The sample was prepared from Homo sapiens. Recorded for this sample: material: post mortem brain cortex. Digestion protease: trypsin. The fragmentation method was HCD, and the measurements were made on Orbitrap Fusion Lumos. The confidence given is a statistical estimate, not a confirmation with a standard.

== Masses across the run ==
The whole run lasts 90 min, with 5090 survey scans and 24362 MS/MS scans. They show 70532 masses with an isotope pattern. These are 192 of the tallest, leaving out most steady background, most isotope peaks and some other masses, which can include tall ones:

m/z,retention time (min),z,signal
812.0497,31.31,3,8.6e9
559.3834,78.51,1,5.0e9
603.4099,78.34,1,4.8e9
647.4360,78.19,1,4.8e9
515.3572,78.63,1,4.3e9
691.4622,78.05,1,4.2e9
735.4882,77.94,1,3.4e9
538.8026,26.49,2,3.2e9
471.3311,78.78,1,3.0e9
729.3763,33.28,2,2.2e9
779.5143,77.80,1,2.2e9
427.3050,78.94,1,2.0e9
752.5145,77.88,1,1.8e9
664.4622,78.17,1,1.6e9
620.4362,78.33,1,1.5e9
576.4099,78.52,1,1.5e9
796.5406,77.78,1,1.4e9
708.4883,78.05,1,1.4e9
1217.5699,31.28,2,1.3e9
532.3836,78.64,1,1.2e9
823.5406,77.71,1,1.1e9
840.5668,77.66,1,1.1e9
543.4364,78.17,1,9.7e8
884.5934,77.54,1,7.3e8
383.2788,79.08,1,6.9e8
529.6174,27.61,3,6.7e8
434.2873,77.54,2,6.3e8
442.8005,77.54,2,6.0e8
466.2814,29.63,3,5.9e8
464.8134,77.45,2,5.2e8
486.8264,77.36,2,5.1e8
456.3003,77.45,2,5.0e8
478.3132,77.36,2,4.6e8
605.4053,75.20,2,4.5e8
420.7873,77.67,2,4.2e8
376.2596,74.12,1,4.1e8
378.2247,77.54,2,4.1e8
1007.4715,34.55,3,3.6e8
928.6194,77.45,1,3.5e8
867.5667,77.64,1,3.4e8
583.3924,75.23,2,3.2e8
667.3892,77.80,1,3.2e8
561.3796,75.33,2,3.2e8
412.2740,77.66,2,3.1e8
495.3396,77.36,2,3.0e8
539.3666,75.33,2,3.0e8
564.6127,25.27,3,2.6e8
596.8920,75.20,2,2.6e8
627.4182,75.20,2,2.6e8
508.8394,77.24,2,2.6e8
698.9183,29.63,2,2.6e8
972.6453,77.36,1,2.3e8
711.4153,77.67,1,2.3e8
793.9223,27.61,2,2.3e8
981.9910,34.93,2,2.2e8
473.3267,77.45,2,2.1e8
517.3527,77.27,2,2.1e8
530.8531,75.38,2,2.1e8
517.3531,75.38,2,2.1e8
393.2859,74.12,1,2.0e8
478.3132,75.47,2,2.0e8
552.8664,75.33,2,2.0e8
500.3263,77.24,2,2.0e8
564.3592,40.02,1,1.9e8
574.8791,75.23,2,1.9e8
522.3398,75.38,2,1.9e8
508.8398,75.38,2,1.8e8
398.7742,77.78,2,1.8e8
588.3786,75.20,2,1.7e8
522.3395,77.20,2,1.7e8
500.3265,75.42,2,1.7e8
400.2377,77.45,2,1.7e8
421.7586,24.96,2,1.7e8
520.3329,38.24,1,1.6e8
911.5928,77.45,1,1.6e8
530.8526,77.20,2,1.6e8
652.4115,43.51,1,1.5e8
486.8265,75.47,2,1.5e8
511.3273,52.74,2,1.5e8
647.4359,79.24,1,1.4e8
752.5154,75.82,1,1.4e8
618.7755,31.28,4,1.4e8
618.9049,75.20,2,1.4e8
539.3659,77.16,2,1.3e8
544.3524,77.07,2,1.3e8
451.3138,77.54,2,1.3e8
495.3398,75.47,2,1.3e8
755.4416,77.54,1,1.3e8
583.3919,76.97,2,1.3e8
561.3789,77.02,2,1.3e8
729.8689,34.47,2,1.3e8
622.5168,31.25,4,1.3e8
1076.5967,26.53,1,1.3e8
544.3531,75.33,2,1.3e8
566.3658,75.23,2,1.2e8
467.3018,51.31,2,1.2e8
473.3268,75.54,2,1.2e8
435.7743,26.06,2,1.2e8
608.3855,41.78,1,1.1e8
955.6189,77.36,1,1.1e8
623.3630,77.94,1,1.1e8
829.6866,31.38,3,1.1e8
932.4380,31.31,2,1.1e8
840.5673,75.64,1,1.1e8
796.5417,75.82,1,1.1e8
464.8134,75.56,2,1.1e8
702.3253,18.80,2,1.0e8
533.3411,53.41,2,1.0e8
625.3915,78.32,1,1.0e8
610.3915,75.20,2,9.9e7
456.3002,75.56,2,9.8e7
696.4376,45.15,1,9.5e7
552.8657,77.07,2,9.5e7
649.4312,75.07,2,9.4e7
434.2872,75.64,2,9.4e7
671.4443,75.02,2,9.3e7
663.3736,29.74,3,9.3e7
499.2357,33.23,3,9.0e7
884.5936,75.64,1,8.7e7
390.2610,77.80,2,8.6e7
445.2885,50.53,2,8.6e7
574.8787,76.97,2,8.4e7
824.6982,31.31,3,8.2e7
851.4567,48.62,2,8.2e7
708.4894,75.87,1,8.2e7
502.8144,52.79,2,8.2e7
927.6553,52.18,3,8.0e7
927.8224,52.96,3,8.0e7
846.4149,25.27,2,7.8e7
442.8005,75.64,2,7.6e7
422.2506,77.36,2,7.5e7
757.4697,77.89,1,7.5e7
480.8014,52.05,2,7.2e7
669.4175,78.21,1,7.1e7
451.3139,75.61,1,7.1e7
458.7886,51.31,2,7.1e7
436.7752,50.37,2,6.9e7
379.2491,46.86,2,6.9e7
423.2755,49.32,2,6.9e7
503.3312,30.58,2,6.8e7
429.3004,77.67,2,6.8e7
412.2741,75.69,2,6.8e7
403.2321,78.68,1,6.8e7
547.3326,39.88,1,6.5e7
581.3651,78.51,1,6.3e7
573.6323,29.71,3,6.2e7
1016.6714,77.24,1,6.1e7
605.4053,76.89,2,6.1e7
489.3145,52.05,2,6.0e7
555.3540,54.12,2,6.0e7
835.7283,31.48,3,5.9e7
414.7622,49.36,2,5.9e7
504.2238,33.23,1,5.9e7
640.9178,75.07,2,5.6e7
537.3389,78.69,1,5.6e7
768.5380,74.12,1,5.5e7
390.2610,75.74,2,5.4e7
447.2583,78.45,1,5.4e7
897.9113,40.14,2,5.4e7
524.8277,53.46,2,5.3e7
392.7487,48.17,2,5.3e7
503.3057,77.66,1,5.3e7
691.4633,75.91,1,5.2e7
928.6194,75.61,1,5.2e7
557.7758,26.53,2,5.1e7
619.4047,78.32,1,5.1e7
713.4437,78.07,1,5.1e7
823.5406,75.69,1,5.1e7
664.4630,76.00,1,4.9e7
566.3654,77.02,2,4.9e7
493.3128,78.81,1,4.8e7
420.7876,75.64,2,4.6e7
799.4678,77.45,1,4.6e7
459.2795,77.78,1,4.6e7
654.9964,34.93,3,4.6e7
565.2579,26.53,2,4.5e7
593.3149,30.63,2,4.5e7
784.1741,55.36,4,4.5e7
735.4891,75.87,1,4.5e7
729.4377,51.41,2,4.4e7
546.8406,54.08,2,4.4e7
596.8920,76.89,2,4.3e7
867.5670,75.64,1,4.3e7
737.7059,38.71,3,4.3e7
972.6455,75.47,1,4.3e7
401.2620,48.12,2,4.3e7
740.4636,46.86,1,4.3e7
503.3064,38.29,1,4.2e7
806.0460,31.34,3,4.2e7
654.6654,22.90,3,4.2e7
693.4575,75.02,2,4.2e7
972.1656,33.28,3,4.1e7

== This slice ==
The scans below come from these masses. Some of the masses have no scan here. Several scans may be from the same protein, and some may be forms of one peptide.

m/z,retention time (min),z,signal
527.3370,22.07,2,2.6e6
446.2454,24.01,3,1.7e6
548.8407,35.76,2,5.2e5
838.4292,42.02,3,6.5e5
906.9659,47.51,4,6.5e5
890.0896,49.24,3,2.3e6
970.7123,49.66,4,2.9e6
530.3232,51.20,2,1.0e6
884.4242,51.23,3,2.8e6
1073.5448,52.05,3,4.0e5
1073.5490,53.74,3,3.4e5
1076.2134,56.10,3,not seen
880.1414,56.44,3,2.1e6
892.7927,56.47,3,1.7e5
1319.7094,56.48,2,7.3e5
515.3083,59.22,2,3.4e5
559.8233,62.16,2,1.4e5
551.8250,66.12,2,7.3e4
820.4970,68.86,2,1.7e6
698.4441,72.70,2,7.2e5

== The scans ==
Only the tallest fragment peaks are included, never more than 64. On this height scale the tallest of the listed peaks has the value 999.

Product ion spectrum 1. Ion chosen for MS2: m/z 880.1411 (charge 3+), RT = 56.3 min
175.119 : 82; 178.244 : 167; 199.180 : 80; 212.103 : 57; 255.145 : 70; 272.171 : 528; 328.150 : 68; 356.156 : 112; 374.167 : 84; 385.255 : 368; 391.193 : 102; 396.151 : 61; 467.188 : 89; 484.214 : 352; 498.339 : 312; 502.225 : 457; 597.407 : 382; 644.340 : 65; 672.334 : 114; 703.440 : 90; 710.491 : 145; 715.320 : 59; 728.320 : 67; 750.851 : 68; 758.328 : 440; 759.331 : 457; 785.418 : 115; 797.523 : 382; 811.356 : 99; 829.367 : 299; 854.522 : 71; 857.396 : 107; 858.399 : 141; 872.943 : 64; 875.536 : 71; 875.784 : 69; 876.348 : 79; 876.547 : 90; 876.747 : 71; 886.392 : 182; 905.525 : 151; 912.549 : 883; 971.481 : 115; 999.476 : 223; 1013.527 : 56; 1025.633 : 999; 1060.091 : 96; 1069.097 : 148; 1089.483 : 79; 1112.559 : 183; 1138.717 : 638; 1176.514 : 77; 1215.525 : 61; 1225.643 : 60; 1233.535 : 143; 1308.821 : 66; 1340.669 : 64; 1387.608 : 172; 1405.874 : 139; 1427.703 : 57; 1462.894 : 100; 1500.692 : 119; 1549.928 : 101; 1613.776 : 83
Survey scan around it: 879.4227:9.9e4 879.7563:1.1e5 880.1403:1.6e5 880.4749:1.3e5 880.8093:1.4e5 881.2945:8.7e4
Fragment annotation: y1 175.12; y2 272.17; y3 385.26; y4 498.34; y5 597.41; y6 710.49; y7 797.52; y8 912.55; y9 1025.63; y10 1138.72; y12 1308.82; y13 1405.87; y13²⁺ 703.44; y14 1462.89; y15 1549.93; y17²⁺ 905.53; y20²⁺ 1069.10; b5 374.17; b6 502.23; b8 728.32; b9 829.37; b11 1089.48; b12 1176.51; b13 1233.54; b15 1387.61; b16 1500.69; b17 1613.78; y2-NH3 255.15; y20-H2O²⁺ 1060.09; b5-H2O 356.16; b6-H2O 484.21; b9-H2O 811.36; b13-H2O 1215.53; GPG internal 212.10; PET internal 328.15
Best hit: TGGSAQPETPYSGPGLLIDSLVLLPR (almost certain)
Source protein: Laminin subunit beta-2 (LAMB2, P55268)

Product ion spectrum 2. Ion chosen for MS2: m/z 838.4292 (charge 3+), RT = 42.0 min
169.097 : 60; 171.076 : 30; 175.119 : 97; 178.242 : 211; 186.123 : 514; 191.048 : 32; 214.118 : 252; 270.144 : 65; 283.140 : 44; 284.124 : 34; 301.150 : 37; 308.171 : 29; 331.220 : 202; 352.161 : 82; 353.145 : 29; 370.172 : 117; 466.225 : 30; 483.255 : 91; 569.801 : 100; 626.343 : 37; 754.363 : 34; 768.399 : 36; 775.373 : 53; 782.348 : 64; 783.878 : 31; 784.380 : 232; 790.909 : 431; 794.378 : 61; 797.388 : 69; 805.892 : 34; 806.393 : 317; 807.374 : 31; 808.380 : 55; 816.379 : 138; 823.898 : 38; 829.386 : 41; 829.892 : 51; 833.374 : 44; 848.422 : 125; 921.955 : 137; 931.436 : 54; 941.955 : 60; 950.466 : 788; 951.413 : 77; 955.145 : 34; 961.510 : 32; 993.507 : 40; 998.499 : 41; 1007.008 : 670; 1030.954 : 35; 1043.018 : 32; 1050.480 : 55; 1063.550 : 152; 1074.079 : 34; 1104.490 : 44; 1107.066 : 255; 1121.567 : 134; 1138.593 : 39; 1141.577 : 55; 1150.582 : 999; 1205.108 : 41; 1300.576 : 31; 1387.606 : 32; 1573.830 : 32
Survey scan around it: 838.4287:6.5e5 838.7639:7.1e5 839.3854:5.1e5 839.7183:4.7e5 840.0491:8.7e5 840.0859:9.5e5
Fragment annotation: y1 175.12; y2 331.22; y10 1138.59; y10²⁺ 569.80; y11²⁺ 626.34; y14²⁺ 790.91; y15²⁺ 848.42; y16²⁺ 921.96; y17²⁺ 950.47; y18²⁺ 1007.01; y19²⁺ 1063.55; y20²⁺ 1107.07; y21²⁺ 1150.58; b2 214.12; b3 301.15; y6-NH3 768.40; y10-NH3 1121.57; y17-NH3²⁺ 941.96; y18-NH3²⁺ 998.50; y21-H2O²⁺ 1141.58; b3-H2O 283.14; b3-NH3 284.12; b4-H2O 370.17; b5-H2O 483.26; a2 186.12; PA internal 169.10
Best hit: NVSSILGFDSNQLPANAPIEDRR (almost certain)
Source protein: [Pyruvate dehydrogenase [acetyl-transferring]]-phosphatase 1, mitochondrial (PDP1, Q9P0J1)

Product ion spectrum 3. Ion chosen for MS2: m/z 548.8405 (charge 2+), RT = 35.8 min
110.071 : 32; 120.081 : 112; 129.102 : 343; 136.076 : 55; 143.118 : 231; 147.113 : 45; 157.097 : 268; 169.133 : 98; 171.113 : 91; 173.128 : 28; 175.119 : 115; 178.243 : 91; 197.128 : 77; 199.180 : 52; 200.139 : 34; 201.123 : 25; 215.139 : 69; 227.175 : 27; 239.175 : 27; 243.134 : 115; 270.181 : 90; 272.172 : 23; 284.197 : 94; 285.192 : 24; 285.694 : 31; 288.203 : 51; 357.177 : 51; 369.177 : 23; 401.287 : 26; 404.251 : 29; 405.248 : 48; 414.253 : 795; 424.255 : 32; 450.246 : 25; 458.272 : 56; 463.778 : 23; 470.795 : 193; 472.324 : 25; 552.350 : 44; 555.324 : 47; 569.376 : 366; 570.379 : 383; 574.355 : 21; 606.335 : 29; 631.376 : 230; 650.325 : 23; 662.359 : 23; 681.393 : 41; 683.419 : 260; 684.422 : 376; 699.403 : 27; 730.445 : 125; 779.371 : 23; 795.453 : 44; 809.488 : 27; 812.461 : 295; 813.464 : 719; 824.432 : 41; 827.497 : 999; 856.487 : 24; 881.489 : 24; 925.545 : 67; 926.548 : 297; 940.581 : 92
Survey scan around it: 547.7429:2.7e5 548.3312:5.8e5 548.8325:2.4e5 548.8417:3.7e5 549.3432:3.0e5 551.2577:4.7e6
Fragment annotation: y1 147.11; y3 404.25; y5 574.36; y6 631.38; y7 730.45; y8 827.50; y8²⁺ 414.25; y9 940.58; y9²⁺ 470.80; b1 157.10; b2 270.18; y8-H2O 809.49; y8-H2O²⁺ 405.25; a1 129.10; GI-CO internal 143.12; PV-CO internal 169.13; GI internal 171.11; PV internal 197.13; PVGGI internal 424.26; PVGGIK internal 552.35
Best hit: (+43.01)-ILPVGGIKEK (highly likely)
Source protein: Lon protease homolog, mitochondrial (LONP1, P36776)

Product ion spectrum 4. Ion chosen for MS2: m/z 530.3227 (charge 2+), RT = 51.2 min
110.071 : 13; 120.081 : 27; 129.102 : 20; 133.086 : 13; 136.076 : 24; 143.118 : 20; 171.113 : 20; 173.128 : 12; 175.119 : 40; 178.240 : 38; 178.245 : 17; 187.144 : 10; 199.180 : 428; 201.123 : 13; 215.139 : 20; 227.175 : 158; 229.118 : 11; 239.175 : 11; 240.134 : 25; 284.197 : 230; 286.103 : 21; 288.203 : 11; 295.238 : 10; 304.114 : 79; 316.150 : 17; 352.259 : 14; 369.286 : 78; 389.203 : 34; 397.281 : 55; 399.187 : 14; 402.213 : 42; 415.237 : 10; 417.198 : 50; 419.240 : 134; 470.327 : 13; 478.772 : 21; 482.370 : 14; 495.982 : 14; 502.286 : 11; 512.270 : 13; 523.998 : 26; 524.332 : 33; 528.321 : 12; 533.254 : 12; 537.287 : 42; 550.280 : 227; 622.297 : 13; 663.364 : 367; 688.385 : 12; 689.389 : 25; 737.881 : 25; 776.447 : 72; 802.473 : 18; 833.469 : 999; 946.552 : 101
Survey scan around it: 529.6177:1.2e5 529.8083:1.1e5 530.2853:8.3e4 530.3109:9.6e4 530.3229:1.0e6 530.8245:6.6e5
Fragment annotation: y1 175.12; y3 419.24; y4 550.28; y5 663.36; y6 776.45; y7 833.47; y8 946.55; b2 227.18; b3 284.20; b4 397.28; y3-NH3 402.21; y4-NH3 533.25; a2 199.18; a4 369.29; LG-CO internal 143.12; LG internal 171.11; GLLM internal 415.24; immonium F 120.08
Best hit: LLGLLMPFR (almost certain)
Source protein: [Pyruvate dehydrogenase [acetyl-transferring]]-phosphatase 1, mitochondrial (PDP1, Q9P0J1)

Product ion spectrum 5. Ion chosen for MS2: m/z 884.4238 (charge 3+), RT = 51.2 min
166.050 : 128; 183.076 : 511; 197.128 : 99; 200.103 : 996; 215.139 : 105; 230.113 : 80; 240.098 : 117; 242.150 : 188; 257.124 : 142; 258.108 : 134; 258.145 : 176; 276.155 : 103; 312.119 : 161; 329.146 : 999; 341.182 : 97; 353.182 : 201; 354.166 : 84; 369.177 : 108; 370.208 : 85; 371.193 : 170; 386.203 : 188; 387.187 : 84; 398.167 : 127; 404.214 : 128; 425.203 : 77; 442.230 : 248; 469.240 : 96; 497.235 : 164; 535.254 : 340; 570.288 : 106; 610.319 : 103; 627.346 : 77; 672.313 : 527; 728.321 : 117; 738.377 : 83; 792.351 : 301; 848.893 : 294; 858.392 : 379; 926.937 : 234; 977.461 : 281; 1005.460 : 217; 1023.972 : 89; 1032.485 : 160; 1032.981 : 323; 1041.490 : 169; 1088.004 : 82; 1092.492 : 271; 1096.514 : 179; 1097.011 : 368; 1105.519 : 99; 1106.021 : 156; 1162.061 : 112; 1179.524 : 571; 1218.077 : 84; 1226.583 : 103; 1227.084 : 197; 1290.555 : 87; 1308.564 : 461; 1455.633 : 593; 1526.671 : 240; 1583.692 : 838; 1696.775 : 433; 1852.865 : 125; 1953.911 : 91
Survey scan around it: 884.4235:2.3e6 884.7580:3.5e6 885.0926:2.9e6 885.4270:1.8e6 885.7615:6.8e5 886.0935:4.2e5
Fragment annotation: y2 276.16; y3 404.21; y4 535.25; y5 672.31; y6 858.39; y7 1005.46; y8 1092.49; y9 1179.52; y10 1308.56; y11 1455.63; y11²⁺ 728.32; y12 1526.67; y13 1583.69; y13²⁺ 792.35; y14 1696.78; y14²⁺ 848.89; y16 1852.87; y16²⁺ 926.94; y17 1953.91; y17²⁺ 977.46; y18²⁺ 1041.49; y19²⁺ 1105.52; y20²⁺ 1162.06; y21²⁺ 1226.58; b2 200.10; b3 329.15; b4 442.23; b5 570.29; y2-H2O 258.15; y3-H2O 386.20; y3-NH3 387.19; y10-H2O 1290.56; y18-H2O²⁺ 1032.49; y18-NH3²⁺ 1032.98; y19-H2O²⁺ 1096.51; y19-NH3²⁺ 1097.01; y21-NH3²⁺ 1218.08; b2-NH3 183.08; b3-NH3 312.12; b4-NH3 425.20; QT internal 230.11; QE-H2O internal 240.10; LQ internal 242.15; QQ internal 257.12; QE internal 258.11; QEL-H2O internal 353.18; LQQ internal 370.21; QEL internal 371.19; y19²⁺ isotope 1106.02; y21²⁺ isotope 1227.08
Best hit: AQELQQTGVLGAFESSFWHMQEK (almost certain)
Source protein: Laminin subunit beta-2 (LAMB2, P55268)

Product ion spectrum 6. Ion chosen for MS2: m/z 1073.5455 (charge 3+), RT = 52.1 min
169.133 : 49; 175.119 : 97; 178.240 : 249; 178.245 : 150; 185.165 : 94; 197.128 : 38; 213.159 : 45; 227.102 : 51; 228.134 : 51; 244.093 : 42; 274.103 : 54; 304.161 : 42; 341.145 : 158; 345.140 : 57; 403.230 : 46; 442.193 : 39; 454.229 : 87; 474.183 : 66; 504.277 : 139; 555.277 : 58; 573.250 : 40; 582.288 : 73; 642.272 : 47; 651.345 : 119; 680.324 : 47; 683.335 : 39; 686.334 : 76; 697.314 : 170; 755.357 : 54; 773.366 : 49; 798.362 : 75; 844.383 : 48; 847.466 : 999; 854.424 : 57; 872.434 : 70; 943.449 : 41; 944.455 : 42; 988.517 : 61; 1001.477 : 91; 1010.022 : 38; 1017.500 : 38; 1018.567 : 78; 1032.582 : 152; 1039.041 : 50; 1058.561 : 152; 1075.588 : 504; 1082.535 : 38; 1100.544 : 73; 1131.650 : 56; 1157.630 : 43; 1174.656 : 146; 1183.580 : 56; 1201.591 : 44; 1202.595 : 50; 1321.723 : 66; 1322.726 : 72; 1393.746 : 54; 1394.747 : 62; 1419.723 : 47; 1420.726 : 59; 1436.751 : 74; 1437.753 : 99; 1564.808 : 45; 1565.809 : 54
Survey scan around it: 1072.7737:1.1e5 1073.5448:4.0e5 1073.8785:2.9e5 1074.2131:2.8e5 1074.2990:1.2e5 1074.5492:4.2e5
Fragment annotation: y1 175.12; y2 304.16; y3 403.23; y4 504.28; y5 651.35; y7 847.47; y8 1018.57; y9 1075.59; y10 1174.66; y11 1321.72; y12 1436.75; y13 1564.81; b2 213.16; b7 686.33; b8 773.37; b9 872.43; b10 1001.48; b11 1100.54; b12 1201.59; y9-NH3 1058.56; y10-NH3 1157.63; y12-NH3 1419.72; b8-H2O 755.36; b9-H2O 854.42; b11-H2O 1082.54; b12-H2O 1183.58; a2 185.17; PV-CO internal 169.13; PV internal 197.13; PE internal 227.10; NL internal 228.13; EN internal 244.09; SGE internal 274.10; PEN internal 341.15; SGEA internal 345.14; TPEN internal 442.19; PENL internal 454.23; PENLQ internal 582.29; PENLQD internal 697.31; b12 isotope 1202.60; y11 isotope 1322.73; y12-NH3 isotope 1420.73; y12 isotope 1437.75; y13 isotope 1565.81
Best hit: IVSGEAESVEVTPENLQDFVGK(+43.01)PVFTVER (highly likely)
Source protein: Lon protease homolog, mitochondrial (LONP1, P36776)

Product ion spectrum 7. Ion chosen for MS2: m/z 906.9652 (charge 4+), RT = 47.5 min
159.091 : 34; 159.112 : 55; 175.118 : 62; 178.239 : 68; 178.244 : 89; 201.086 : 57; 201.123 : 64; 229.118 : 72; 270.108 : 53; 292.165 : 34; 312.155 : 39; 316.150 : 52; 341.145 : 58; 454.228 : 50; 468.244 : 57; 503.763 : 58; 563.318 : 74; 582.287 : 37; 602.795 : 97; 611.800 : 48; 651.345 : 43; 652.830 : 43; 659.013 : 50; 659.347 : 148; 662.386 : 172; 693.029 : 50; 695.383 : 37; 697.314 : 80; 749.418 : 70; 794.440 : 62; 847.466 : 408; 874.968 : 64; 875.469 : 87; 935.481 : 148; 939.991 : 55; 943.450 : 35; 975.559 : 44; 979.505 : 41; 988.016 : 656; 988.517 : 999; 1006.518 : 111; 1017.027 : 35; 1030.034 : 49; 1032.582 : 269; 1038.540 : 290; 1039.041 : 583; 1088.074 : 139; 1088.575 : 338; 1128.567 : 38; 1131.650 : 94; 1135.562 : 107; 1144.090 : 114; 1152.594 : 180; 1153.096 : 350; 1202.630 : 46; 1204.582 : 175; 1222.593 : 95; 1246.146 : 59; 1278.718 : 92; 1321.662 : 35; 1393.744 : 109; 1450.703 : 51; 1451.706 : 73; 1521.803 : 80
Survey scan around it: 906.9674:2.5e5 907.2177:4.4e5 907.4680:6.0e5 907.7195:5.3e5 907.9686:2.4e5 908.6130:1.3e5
Against scan 6, the neutral mass is about 406.22 Da heavier. Recurring here: that scan's y1, y5 and y7.
Fragment annotation: y1 175.12; y5 651.35; y7 847.47; y8 975.56; y9 1032.58; y10 1131.65; y11 1278.72; y12 1393.74; y13 1521.80; y15²⁺ 874.97; y17²⁺ 988.02; y17³⁺ 659.01; y18²⁺ 1038.54; y19²⁺ 1088.07; y20²⁺ 1152.59; b5 563.32; b6 662.39; b7 749.42; b9 935.48; b9²⁺ 468.24; b10 1006.52; b10²⁺ 503.76; b11 1135.56; b12 1222.59; b12²⁺ 611.80; b13 1321.66; b14 1450.70; y17-NH3²⁺ 979.51; y18-NH3²⁺ 1030.03; y20-NH3²⁺ 1144.09; b10-H2O 988.52; b12-H2O 1204.58; b12-H2O²⁺ 602.80; EA internal 201.09; VT internal 201.12; VE internal 229.12; YK internal 292.17; ESV internal 316.15; PEN internal 341.15; PENL internal 454.23; PENLQ internal 582.29; PENLQD internal 697.31; y15²⁺ isotope 875.47; y18²⁺ isotope 1039.04; y19²⁺ isotope 1088.58; y20²⁺ isotope 1153.10; b14 isotope 1451.71
Best hit: SAYKIVSGEAESVEVTPENLQDFVGKPVFTVER (almost certain)
Source protein: Lon protease homolog, mitochondrial (LONP1, P36776)

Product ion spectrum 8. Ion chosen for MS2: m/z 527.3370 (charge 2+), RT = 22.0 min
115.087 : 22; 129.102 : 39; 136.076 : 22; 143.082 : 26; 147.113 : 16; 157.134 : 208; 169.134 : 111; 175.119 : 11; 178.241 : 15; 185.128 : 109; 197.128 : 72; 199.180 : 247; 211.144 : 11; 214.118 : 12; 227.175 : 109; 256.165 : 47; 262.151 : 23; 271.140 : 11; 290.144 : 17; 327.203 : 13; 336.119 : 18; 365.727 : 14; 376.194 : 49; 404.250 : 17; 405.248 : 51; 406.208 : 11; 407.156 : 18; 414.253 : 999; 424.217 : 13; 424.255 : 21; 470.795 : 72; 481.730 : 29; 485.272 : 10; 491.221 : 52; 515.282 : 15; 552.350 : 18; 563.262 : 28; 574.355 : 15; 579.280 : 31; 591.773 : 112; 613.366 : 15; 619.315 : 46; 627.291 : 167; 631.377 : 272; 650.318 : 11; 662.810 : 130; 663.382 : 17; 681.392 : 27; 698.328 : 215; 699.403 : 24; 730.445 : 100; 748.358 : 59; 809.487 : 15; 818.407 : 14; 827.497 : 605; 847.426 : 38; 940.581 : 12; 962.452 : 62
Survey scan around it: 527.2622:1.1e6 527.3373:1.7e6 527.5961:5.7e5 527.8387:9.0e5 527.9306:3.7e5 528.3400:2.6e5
Against scan 3, this peptide measures about 43.01 Da lighter. Recurring here: scan 3's y3, y5, y6, y7, y8, y8²⁺, y9 and y9²⁺. Shifted by that mass: that scan's b2 to 227.18.
Fragment annotation: y1 147.11; y3 404.25; y5 574.36; y6 631.38; y7 730.45; y7²⁺ 365.73; y8 827.50; y8²⁺ 414.25; y9 940.58; y9²⁺ 470.80; b2 227.18; y1-H2O 129.10; y6-H2O 613.37; y8-H2O 809.49; y8-H2O²⁺ 405.25; a2 199.18; PV-CO internal 169.13; PV internal 197.13; LP internal 211.14; VGG internal 214.12; VGGI internal 327.20; PVGGI internal 424.26; PVGGIK internal 552.35
Best hit: ILPVGGIKEK (almost certain)
Source protein: Lon protease homolog, mitochondrial (LONP1, P36776)

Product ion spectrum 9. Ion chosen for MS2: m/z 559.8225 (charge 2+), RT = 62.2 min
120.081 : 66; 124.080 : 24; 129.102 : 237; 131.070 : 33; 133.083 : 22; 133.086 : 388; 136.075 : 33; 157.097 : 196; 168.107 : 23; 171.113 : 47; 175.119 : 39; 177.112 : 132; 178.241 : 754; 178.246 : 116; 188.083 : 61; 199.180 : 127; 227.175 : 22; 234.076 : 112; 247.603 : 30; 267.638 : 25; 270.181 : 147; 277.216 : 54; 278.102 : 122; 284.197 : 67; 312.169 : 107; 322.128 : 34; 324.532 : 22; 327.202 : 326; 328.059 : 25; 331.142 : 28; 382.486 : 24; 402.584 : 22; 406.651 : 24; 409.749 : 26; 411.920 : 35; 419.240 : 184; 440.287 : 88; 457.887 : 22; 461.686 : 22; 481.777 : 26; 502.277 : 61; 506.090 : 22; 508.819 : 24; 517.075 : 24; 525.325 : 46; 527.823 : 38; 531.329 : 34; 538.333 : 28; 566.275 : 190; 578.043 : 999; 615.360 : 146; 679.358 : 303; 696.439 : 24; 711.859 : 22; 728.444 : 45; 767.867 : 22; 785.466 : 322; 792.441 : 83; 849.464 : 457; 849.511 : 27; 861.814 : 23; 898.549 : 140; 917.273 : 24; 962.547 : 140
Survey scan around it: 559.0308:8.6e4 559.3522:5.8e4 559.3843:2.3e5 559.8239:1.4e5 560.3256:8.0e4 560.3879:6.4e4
Fragment annotation: y1 175.12; y3 419.24; y4 566.28; y5 679.36; y6 792.44; y7 849.46; y8 962.55; y8²⁺ 481.78; b1 157.10; b2 270.18; b3 327.20; b4 440.29; y4-CH4SO 502.28; y5-CH4SO 615.36; y6-CH4SO 728.44; y7-CH4SO 785.47; y8-CH4SO 898.55; a1 129.10; parent-CH4SO²⁺ 527.82; LGL internal 284.20; immonium F 120.08
Best hit: (+43.01)-LLGLLM(+15.99)PFR (highly likely)
Source protein: [Pyruvate dehydrogenase [acetyl-transferring]]-phosphatase 1, mitochondrial (PDP1, Q9P0J1)

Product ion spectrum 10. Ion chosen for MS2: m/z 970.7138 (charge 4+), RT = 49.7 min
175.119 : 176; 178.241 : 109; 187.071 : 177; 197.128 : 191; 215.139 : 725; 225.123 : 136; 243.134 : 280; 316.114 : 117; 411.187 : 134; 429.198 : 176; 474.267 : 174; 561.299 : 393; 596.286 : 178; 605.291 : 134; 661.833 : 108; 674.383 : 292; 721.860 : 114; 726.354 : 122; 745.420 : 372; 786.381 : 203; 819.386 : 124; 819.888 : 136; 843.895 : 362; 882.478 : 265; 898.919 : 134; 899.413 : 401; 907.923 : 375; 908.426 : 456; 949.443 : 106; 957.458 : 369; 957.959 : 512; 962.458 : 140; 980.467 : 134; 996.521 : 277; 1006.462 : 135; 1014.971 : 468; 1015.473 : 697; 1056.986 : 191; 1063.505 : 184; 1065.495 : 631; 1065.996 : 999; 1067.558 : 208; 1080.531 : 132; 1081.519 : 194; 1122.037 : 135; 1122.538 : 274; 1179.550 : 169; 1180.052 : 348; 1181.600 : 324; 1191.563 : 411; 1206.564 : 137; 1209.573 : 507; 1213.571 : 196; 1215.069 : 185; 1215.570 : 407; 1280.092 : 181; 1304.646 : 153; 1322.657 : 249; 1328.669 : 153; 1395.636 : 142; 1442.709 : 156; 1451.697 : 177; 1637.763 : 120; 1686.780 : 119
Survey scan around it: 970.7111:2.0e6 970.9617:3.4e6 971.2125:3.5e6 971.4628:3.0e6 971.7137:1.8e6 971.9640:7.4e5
Fragment annotation: y1 175.12; y4 474.27; y5 561.30; y6 674.38; y7 745.42; y8 882.48; y9 996.52; y10 1067.56; y11 1181.60; y12 1328.67; y13 1442.71; y13²⁺ 721.86; y14²⁺ 786.38; y15 1686.78; y15²⁺ 843.90; y16²⁺ 907.92; y17²⁺ 957.46; y18²⁺ 1014.97; y19²⁺ 1065.50; y20²⁺ 1122.04; y21²⁺ 1179.55; y22²⁺ 1215.07; b2 243.13; b4 429.20; b9 980.47; b10 1081.52; b11 1209.57; b11²⁺ 605.29; b12 1322.66; b12²⁺ 661.83; b13 1451.70; b13²⁺ 726.35; b15 1637.76; b15²⁺ 819.39; y16-H2O²⁺ 898.92; y16-NH3²⁺ 899.41; y18-NH3²⁺ 1006.46; y19-NH3²⁺ 1056.99; y22-NH3²⁺ 1206.56; b2-H2O 225.12; b4-H2O 411.19; b9-H2O 962.46; b10-H2O 1063.51; b11-H2O 1191.56; b11-H2O²⁺ 596.29; b12-H2O 1304.65; a2 215.14; GE internal 187.07; EAD internal 316.11; b15²⁺ isotope 819.89; y16²⁺ isotope 908.43; y17²⁺ isotope 957.96; y18²⁺ isotope 1015.47; y19²⁺ isotope 1066.00; y20²⁺ isotope 1122.54; y21²⁺ isotope 1180.05; y22²⁺ isotope 1215.57
Best hit: EIGEATEHLTQLEADLTDVQDENFNANHALSGLER (almost certain)
Source protein: Laminin subunit beta-2 (LAMB2, P55268)

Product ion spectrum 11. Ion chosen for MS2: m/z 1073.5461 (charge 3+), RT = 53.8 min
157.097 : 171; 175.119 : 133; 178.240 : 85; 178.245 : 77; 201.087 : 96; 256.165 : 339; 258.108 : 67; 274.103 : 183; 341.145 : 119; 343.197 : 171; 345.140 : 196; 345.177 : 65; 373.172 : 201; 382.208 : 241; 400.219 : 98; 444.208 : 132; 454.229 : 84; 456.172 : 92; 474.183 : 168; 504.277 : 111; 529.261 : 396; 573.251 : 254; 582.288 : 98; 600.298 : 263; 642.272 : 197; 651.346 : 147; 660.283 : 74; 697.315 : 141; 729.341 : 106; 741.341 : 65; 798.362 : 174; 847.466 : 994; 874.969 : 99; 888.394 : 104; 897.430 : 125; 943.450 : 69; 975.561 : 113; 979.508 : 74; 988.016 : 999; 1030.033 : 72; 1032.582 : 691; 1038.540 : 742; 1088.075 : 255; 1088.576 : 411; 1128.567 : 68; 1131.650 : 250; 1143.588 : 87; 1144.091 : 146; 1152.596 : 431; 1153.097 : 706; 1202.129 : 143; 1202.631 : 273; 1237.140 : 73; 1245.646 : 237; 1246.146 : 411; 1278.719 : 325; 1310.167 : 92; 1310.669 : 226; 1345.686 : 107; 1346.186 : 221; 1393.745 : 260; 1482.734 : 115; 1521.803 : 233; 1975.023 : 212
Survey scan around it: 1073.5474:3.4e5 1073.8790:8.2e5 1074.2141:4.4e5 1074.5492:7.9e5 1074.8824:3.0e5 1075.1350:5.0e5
Same precursor as scan 6, but 2 min later. A modification may sit on another residue here, which would move the fragments between the two sites. Shared peaks include that scan's y1, y4, y5 and y7.
Fragment annotation: y1 175.12; y4 504.28; y5 651.35; y7 847.47; y8 975.56; y9 1032.58; y10 1131.65; y11 1278.72; y12 1393.75; y13 1521.80; y15²⁺ 874.97; y17 1975.02; y17²⁺ 988.02; y18²⁺ 1038.54; y19²⁺ 1088.08; y20²⁺ 1152.60; y21²⁺ 1202.13; y22²⁺ 1245.65; y23²⁺ 1310.17; y24²⁺ 1345.69; b1 157.10; b2 256.17; b3 343.20; b4 400.22; b5 529.26; b6 600.30; b7 729.34; y17-NH3²⁺ 979.51; y18-NH3²⁺ 1030.03; y20-H2O²⁺ 1143.59; y20-NH3²⁺ 1144.09; y22-NH3²⁺ 1237.14; b4-H2O 382.21; b6-H2O 582.29; b8-H2O 798.36; b9-H2O 897.43; EA internal 201.09; GEA internal 258.11; SGE internal 274.10; PEN internal 341.15; SGEA internal 345.14; VSGE internal 373.17; PENL internal 454.23; PENLQD internal 697.32; y19²⁺ isotope 1088.58; y20²⁺ isotope 1153.10; y21²⁺ isotope 1202.63; y22²⁺ isotope 1246.15; y23²⁺ isotope 1310.67; y24²⁺ isotope 1346.19
Best hit: (+43.01)-IVSGEAESVEVTPENLQDFVGKPVFTVER (highly likely)
Source protein: Lon protease homolog, mitochondrial (LONP1, P36776)

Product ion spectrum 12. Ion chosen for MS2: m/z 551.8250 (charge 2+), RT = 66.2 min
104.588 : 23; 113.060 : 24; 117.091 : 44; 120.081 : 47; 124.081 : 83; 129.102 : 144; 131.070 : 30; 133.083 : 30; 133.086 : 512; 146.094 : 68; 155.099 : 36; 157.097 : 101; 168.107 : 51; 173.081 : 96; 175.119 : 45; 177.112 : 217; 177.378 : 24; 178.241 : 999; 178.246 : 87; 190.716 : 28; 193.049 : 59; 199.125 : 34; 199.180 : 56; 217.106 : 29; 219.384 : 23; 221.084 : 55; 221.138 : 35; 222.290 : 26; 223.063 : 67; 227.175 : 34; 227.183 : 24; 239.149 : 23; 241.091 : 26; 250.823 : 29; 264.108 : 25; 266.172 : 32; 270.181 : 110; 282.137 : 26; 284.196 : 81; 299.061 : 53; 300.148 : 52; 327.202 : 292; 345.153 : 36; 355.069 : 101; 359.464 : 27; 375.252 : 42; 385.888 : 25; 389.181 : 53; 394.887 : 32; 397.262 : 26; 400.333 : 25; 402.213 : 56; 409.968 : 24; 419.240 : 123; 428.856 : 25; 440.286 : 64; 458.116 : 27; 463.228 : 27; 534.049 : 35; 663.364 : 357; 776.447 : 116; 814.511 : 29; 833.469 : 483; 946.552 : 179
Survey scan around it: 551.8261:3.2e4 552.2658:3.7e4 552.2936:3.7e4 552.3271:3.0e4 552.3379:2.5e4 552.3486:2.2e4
Relative to scan 9, the neutral mass is about 15.99 Da lighter. Shared peaks include scan 9's b1, b2, b3, b4, y1 and y3. Shifted by that mass: scan 9's y5 to 663.36, y6 to 776.45, y7 to 833.47, y8 to 946.55.
Fragment annotation: y1 175.12; y3 419.24; y5 663.36; y6 776.45; y7 833.47; y8 946.55; b1 157.10; b2 270.18; b3 327.20; b4 440.29; y3-NH3 402.21; a1 129.10; LGL internal 284.20; immonium F 120.08
Best hit: (+43.01)-LLGLLMPFR (highly likely)
Source protein: [Pyruvate dehydrogenase [acetyl-transferring]]-phosphatase 1, mitochondrial (PDP1, Q9P0J1)

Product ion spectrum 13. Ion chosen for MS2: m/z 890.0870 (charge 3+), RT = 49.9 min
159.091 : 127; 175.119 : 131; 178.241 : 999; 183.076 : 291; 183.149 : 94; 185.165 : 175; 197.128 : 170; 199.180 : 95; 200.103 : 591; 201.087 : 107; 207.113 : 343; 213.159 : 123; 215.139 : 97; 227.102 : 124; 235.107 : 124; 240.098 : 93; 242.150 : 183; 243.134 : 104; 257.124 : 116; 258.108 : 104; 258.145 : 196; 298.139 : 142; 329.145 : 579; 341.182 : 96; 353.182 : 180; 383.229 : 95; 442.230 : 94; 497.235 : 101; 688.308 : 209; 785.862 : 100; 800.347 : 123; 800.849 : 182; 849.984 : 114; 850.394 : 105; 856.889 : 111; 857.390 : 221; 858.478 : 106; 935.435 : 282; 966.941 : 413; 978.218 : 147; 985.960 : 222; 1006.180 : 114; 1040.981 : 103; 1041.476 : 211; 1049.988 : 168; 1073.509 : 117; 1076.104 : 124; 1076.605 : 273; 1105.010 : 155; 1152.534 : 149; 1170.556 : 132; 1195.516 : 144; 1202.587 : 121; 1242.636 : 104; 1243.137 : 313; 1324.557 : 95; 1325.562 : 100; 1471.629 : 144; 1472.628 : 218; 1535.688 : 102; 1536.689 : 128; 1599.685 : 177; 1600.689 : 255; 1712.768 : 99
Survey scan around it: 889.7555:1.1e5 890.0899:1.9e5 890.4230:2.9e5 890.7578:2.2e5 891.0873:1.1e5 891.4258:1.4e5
Fragment annotation: y5 688.31; y9 1195.52; y10 1324.56; y11 1471.63; y13 1599.69; y13²⁺ 800.35; y14 1712.77; y14²⁺ 856.89; y18²⁺ 1049.99; y20²⁺ 1170.56; b2 200.10; b3 329.15; b4 442.23; b8 857.39; y2-H2O 258.15; y13-CH4SO 1535.69; y18-H2O²⁺ 1040.98; y18-NH3²⁺ 1041.48; y19-H2O²⁺ 1105.01; b2-NH3 183.08; LGA internal 242.15; immonium W 159.09; y13²⁺ isotope 800.85; y10 isotope 1325.56; y11 isotope 1472.63; y13-CH4SO isotope 1536.69; y13 isotope 1600.69
Best hit: AQELQQ(+0.98)TGVLGAFESSFWHM(+15.99)QEK (less likely); or AQELQQTGVLGAFESSFWHM(+15.99)QEK isolated at M+1 (less likely); or AQELQ(+0.98)QTGVLGAFESSFWHM(+15.99)QEK (less likely)
Source protein: Laminin subunit beta-2 (LAMB2, P55268), if the peptide is right

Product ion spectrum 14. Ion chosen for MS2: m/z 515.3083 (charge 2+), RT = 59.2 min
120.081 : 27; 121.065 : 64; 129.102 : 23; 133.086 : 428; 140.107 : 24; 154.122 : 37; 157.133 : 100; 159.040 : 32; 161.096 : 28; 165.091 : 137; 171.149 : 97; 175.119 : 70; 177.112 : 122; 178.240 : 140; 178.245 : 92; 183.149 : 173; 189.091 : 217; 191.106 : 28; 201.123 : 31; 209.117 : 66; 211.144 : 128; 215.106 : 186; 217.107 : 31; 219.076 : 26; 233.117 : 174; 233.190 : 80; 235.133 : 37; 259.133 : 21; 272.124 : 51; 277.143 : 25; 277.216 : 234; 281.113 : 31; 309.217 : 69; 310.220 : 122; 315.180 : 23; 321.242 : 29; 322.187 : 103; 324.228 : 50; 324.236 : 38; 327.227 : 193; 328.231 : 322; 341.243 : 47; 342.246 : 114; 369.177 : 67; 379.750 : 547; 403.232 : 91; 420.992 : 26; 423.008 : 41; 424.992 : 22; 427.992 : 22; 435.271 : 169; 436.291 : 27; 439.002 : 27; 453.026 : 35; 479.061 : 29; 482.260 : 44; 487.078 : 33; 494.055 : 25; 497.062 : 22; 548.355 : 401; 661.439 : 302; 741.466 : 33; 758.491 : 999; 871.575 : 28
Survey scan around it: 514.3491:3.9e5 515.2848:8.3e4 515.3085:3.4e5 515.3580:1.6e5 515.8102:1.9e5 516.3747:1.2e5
Fragment annotation: y1 175.12; y2 322.19; y3 435.27; y4 548.36; y5 661.44; y6 758.49; y6²⁺ 379.75; y7 871.58; y7²⁺ 436.29; b1 159.04; b2 272.12; b3 369.18; b4 482.26; y6-NH3 741.47; LP-CO internal 183.15; LP internal 211.14; LPL internal 324.23; immonium F 120.08
Best hit: (+43.01)-DLPLLLFR (highly likely)
Source protein: D-3-phosphoglycerate dehydrogenase (PHGDH, O43175)

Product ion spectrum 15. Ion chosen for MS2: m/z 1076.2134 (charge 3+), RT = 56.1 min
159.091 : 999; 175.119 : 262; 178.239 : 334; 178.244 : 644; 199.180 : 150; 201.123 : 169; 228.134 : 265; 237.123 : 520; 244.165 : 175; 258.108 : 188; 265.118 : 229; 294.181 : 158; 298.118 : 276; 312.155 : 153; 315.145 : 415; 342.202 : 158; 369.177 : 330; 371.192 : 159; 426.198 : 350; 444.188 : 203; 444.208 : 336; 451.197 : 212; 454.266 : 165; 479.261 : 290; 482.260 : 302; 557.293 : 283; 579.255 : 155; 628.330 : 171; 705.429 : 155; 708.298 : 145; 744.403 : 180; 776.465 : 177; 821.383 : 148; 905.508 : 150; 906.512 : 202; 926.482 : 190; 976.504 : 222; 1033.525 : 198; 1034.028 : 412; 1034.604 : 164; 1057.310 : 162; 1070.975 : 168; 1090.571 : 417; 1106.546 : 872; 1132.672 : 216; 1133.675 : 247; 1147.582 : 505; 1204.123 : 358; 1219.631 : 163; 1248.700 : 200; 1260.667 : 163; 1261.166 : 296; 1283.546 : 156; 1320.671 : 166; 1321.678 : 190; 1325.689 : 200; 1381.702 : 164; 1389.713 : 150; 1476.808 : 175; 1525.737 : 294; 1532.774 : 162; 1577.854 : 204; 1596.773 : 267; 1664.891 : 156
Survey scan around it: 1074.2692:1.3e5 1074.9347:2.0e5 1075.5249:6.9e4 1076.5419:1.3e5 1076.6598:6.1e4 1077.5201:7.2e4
Fragment annotation: y2 294.18; y4 479.26; y6 705.43; y7 776.47; y8 905.51; y10 1132.67; b2 265.12; b3 451.20; b4 579.26; b5 708.30; b6 821.38; a2 237.12; LID internal 342.20; QEL internal 371.19; WQE internal 444.19; DLNT internal 444.21; immonium W 159.09; y10 isotope 1133.68
Best hit: TYWQELIDLNTGESTDIDVKEALINAFK (highly likely)
Source protein: [Pyruvate dehydrogenase [acetyl-transferring]]-phosphatase 1, mitochondrial (PDP1, Q9P0J1)

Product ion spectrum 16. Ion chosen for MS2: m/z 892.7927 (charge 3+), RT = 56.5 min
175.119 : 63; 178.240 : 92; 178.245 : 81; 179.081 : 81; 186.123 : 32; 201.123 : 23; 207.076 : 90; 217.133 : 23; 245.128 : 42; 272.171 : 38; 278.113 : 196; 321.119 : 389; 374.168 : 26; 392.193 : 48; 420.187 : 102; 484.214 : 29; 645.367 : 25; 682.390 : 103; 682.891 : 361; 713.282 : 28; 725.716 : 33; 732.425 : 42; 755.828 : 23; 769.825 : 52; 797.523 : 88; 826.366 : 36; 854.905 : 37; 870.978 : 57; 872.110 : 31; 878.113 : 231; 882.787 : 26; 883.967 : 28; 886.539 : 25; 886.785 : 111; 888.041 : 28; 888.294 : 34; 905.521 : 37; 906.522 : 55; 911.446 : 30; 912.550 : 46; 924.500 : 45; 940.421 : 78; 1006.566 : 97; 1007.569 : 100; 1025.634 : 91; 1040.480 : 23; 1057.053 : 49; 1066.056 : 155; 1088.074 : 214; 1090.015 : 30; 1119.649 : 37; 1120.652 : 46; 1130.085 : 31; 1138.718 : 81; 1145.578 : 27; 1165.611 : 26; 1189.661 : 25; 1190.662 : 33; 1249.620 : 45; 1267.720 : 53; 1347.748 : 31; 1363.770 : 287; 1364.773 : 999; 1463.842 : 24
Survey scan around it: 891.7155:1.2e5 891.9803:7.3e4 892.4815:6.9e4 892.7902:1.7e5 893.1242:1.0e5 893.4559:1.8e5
Fragment annotation: y1 175.12; y2 272.17; y7 797.52; y8 912.55; y9 1025.63; y10 1138.72; y17²⁺ 905.52; y20²⁺ 1088.07; b5 374.17; b6-H2O 484.21; parent-H2O³⁺ 886.79
Best hit: TGGSAQPETPYSGPGLLIDSLVLLPR + a potassium ion in place of a proton (+37.956 Da) (site open) (about even)
Source protein: Laminin subunit beta-2 (LAMB2, P55268), if the peptide is right

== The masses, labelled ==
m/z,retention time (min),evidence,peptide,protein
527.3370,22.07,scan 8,ILPVGGIKEK,LONP1
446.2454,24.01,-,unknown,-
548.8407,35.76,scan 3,(+43.01)-ILPVGGIKEK,LONP1
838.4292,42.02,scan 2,NVSSILGFDSNQLPANAPIEDRR,PDP1
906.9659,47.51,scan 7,SAYKIVSGEAESVEVTPENLQDFVGKPVFTVER,LONP1
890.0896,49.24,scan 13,AQELQQ(+0.98)TGVLGAFESSFWHM(+15.99)QEK (only a guess),"LAMB2, if the peptide is right"
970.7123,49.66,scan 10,EIGEATEHLTQLEADLTDVQDENFNANHALSGLER,LAMB2
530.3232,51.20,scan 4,LLGLLMPFR,PDP1
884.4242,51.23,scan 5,AQELQQTGVLGAFESSFWHMQEK,LAMB2
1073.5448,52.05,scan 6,IVSGEAESVEVTPENLQDFVGK(+43.01)PVFTVER,LONP1
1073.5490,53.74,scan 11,(+43.01)-IVSGEAESVEVTPENLQDFVGKPVFTVER,LONP1
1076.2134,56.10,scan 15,TYWQELIDLNTGESTDIDVKEALINAFK,PDP1
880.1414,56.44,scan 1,TGGSAQPETPYSGPGLLIDSLVLLPR,LAMB2
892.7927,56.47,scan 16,TGGSAQPETPYSGPGLLIDSLVLLPR with a potassium ion in place of a proton (+37.956 Da); the site is not settled (only a guess),"LAMB2, if the peptide is right"
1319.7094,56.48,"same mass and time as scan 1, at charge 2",TGGSAQPETPYSGPGLLIDSLVLLPR,LAMB2
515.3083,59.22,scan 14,(+43.01)-DLPLLLFR,PHGDH
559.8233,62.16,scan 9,(+43.01)-LLGLLM(+15.99)PFR,PDP1
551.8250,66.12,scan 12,(+43.01)-LLGLLMPFR,PDP1
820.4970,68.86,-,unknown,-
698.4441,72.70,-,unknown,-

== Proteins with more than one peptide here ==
- Scans 1, 5 and 10: 3 peptides of Laminin subunit beta-2 (LAMB2, P55268). These scans cover residues 698-723, 1215-1237 and 1268-1302 of its 1798 residues. Scans 13 and 16 may belong here too.
- Scans 2, 4, 9, 12 and 15: 3 peptides of [Pyruvate dehydrogenase [acetyl-transferring]]-phosphatase 1, mitochondrial (PDP1, Q9P0J1). These scans cover residues 105-127, 214-241 and 343-351 of its 537 residues.
- Scans 3, 6, 7, 8 and 11: 3 peptides of Lon protease homolog, mitochondrial (LONP1, P36776). These scans cover residues 723-755 and 889-898 of its 959 residues.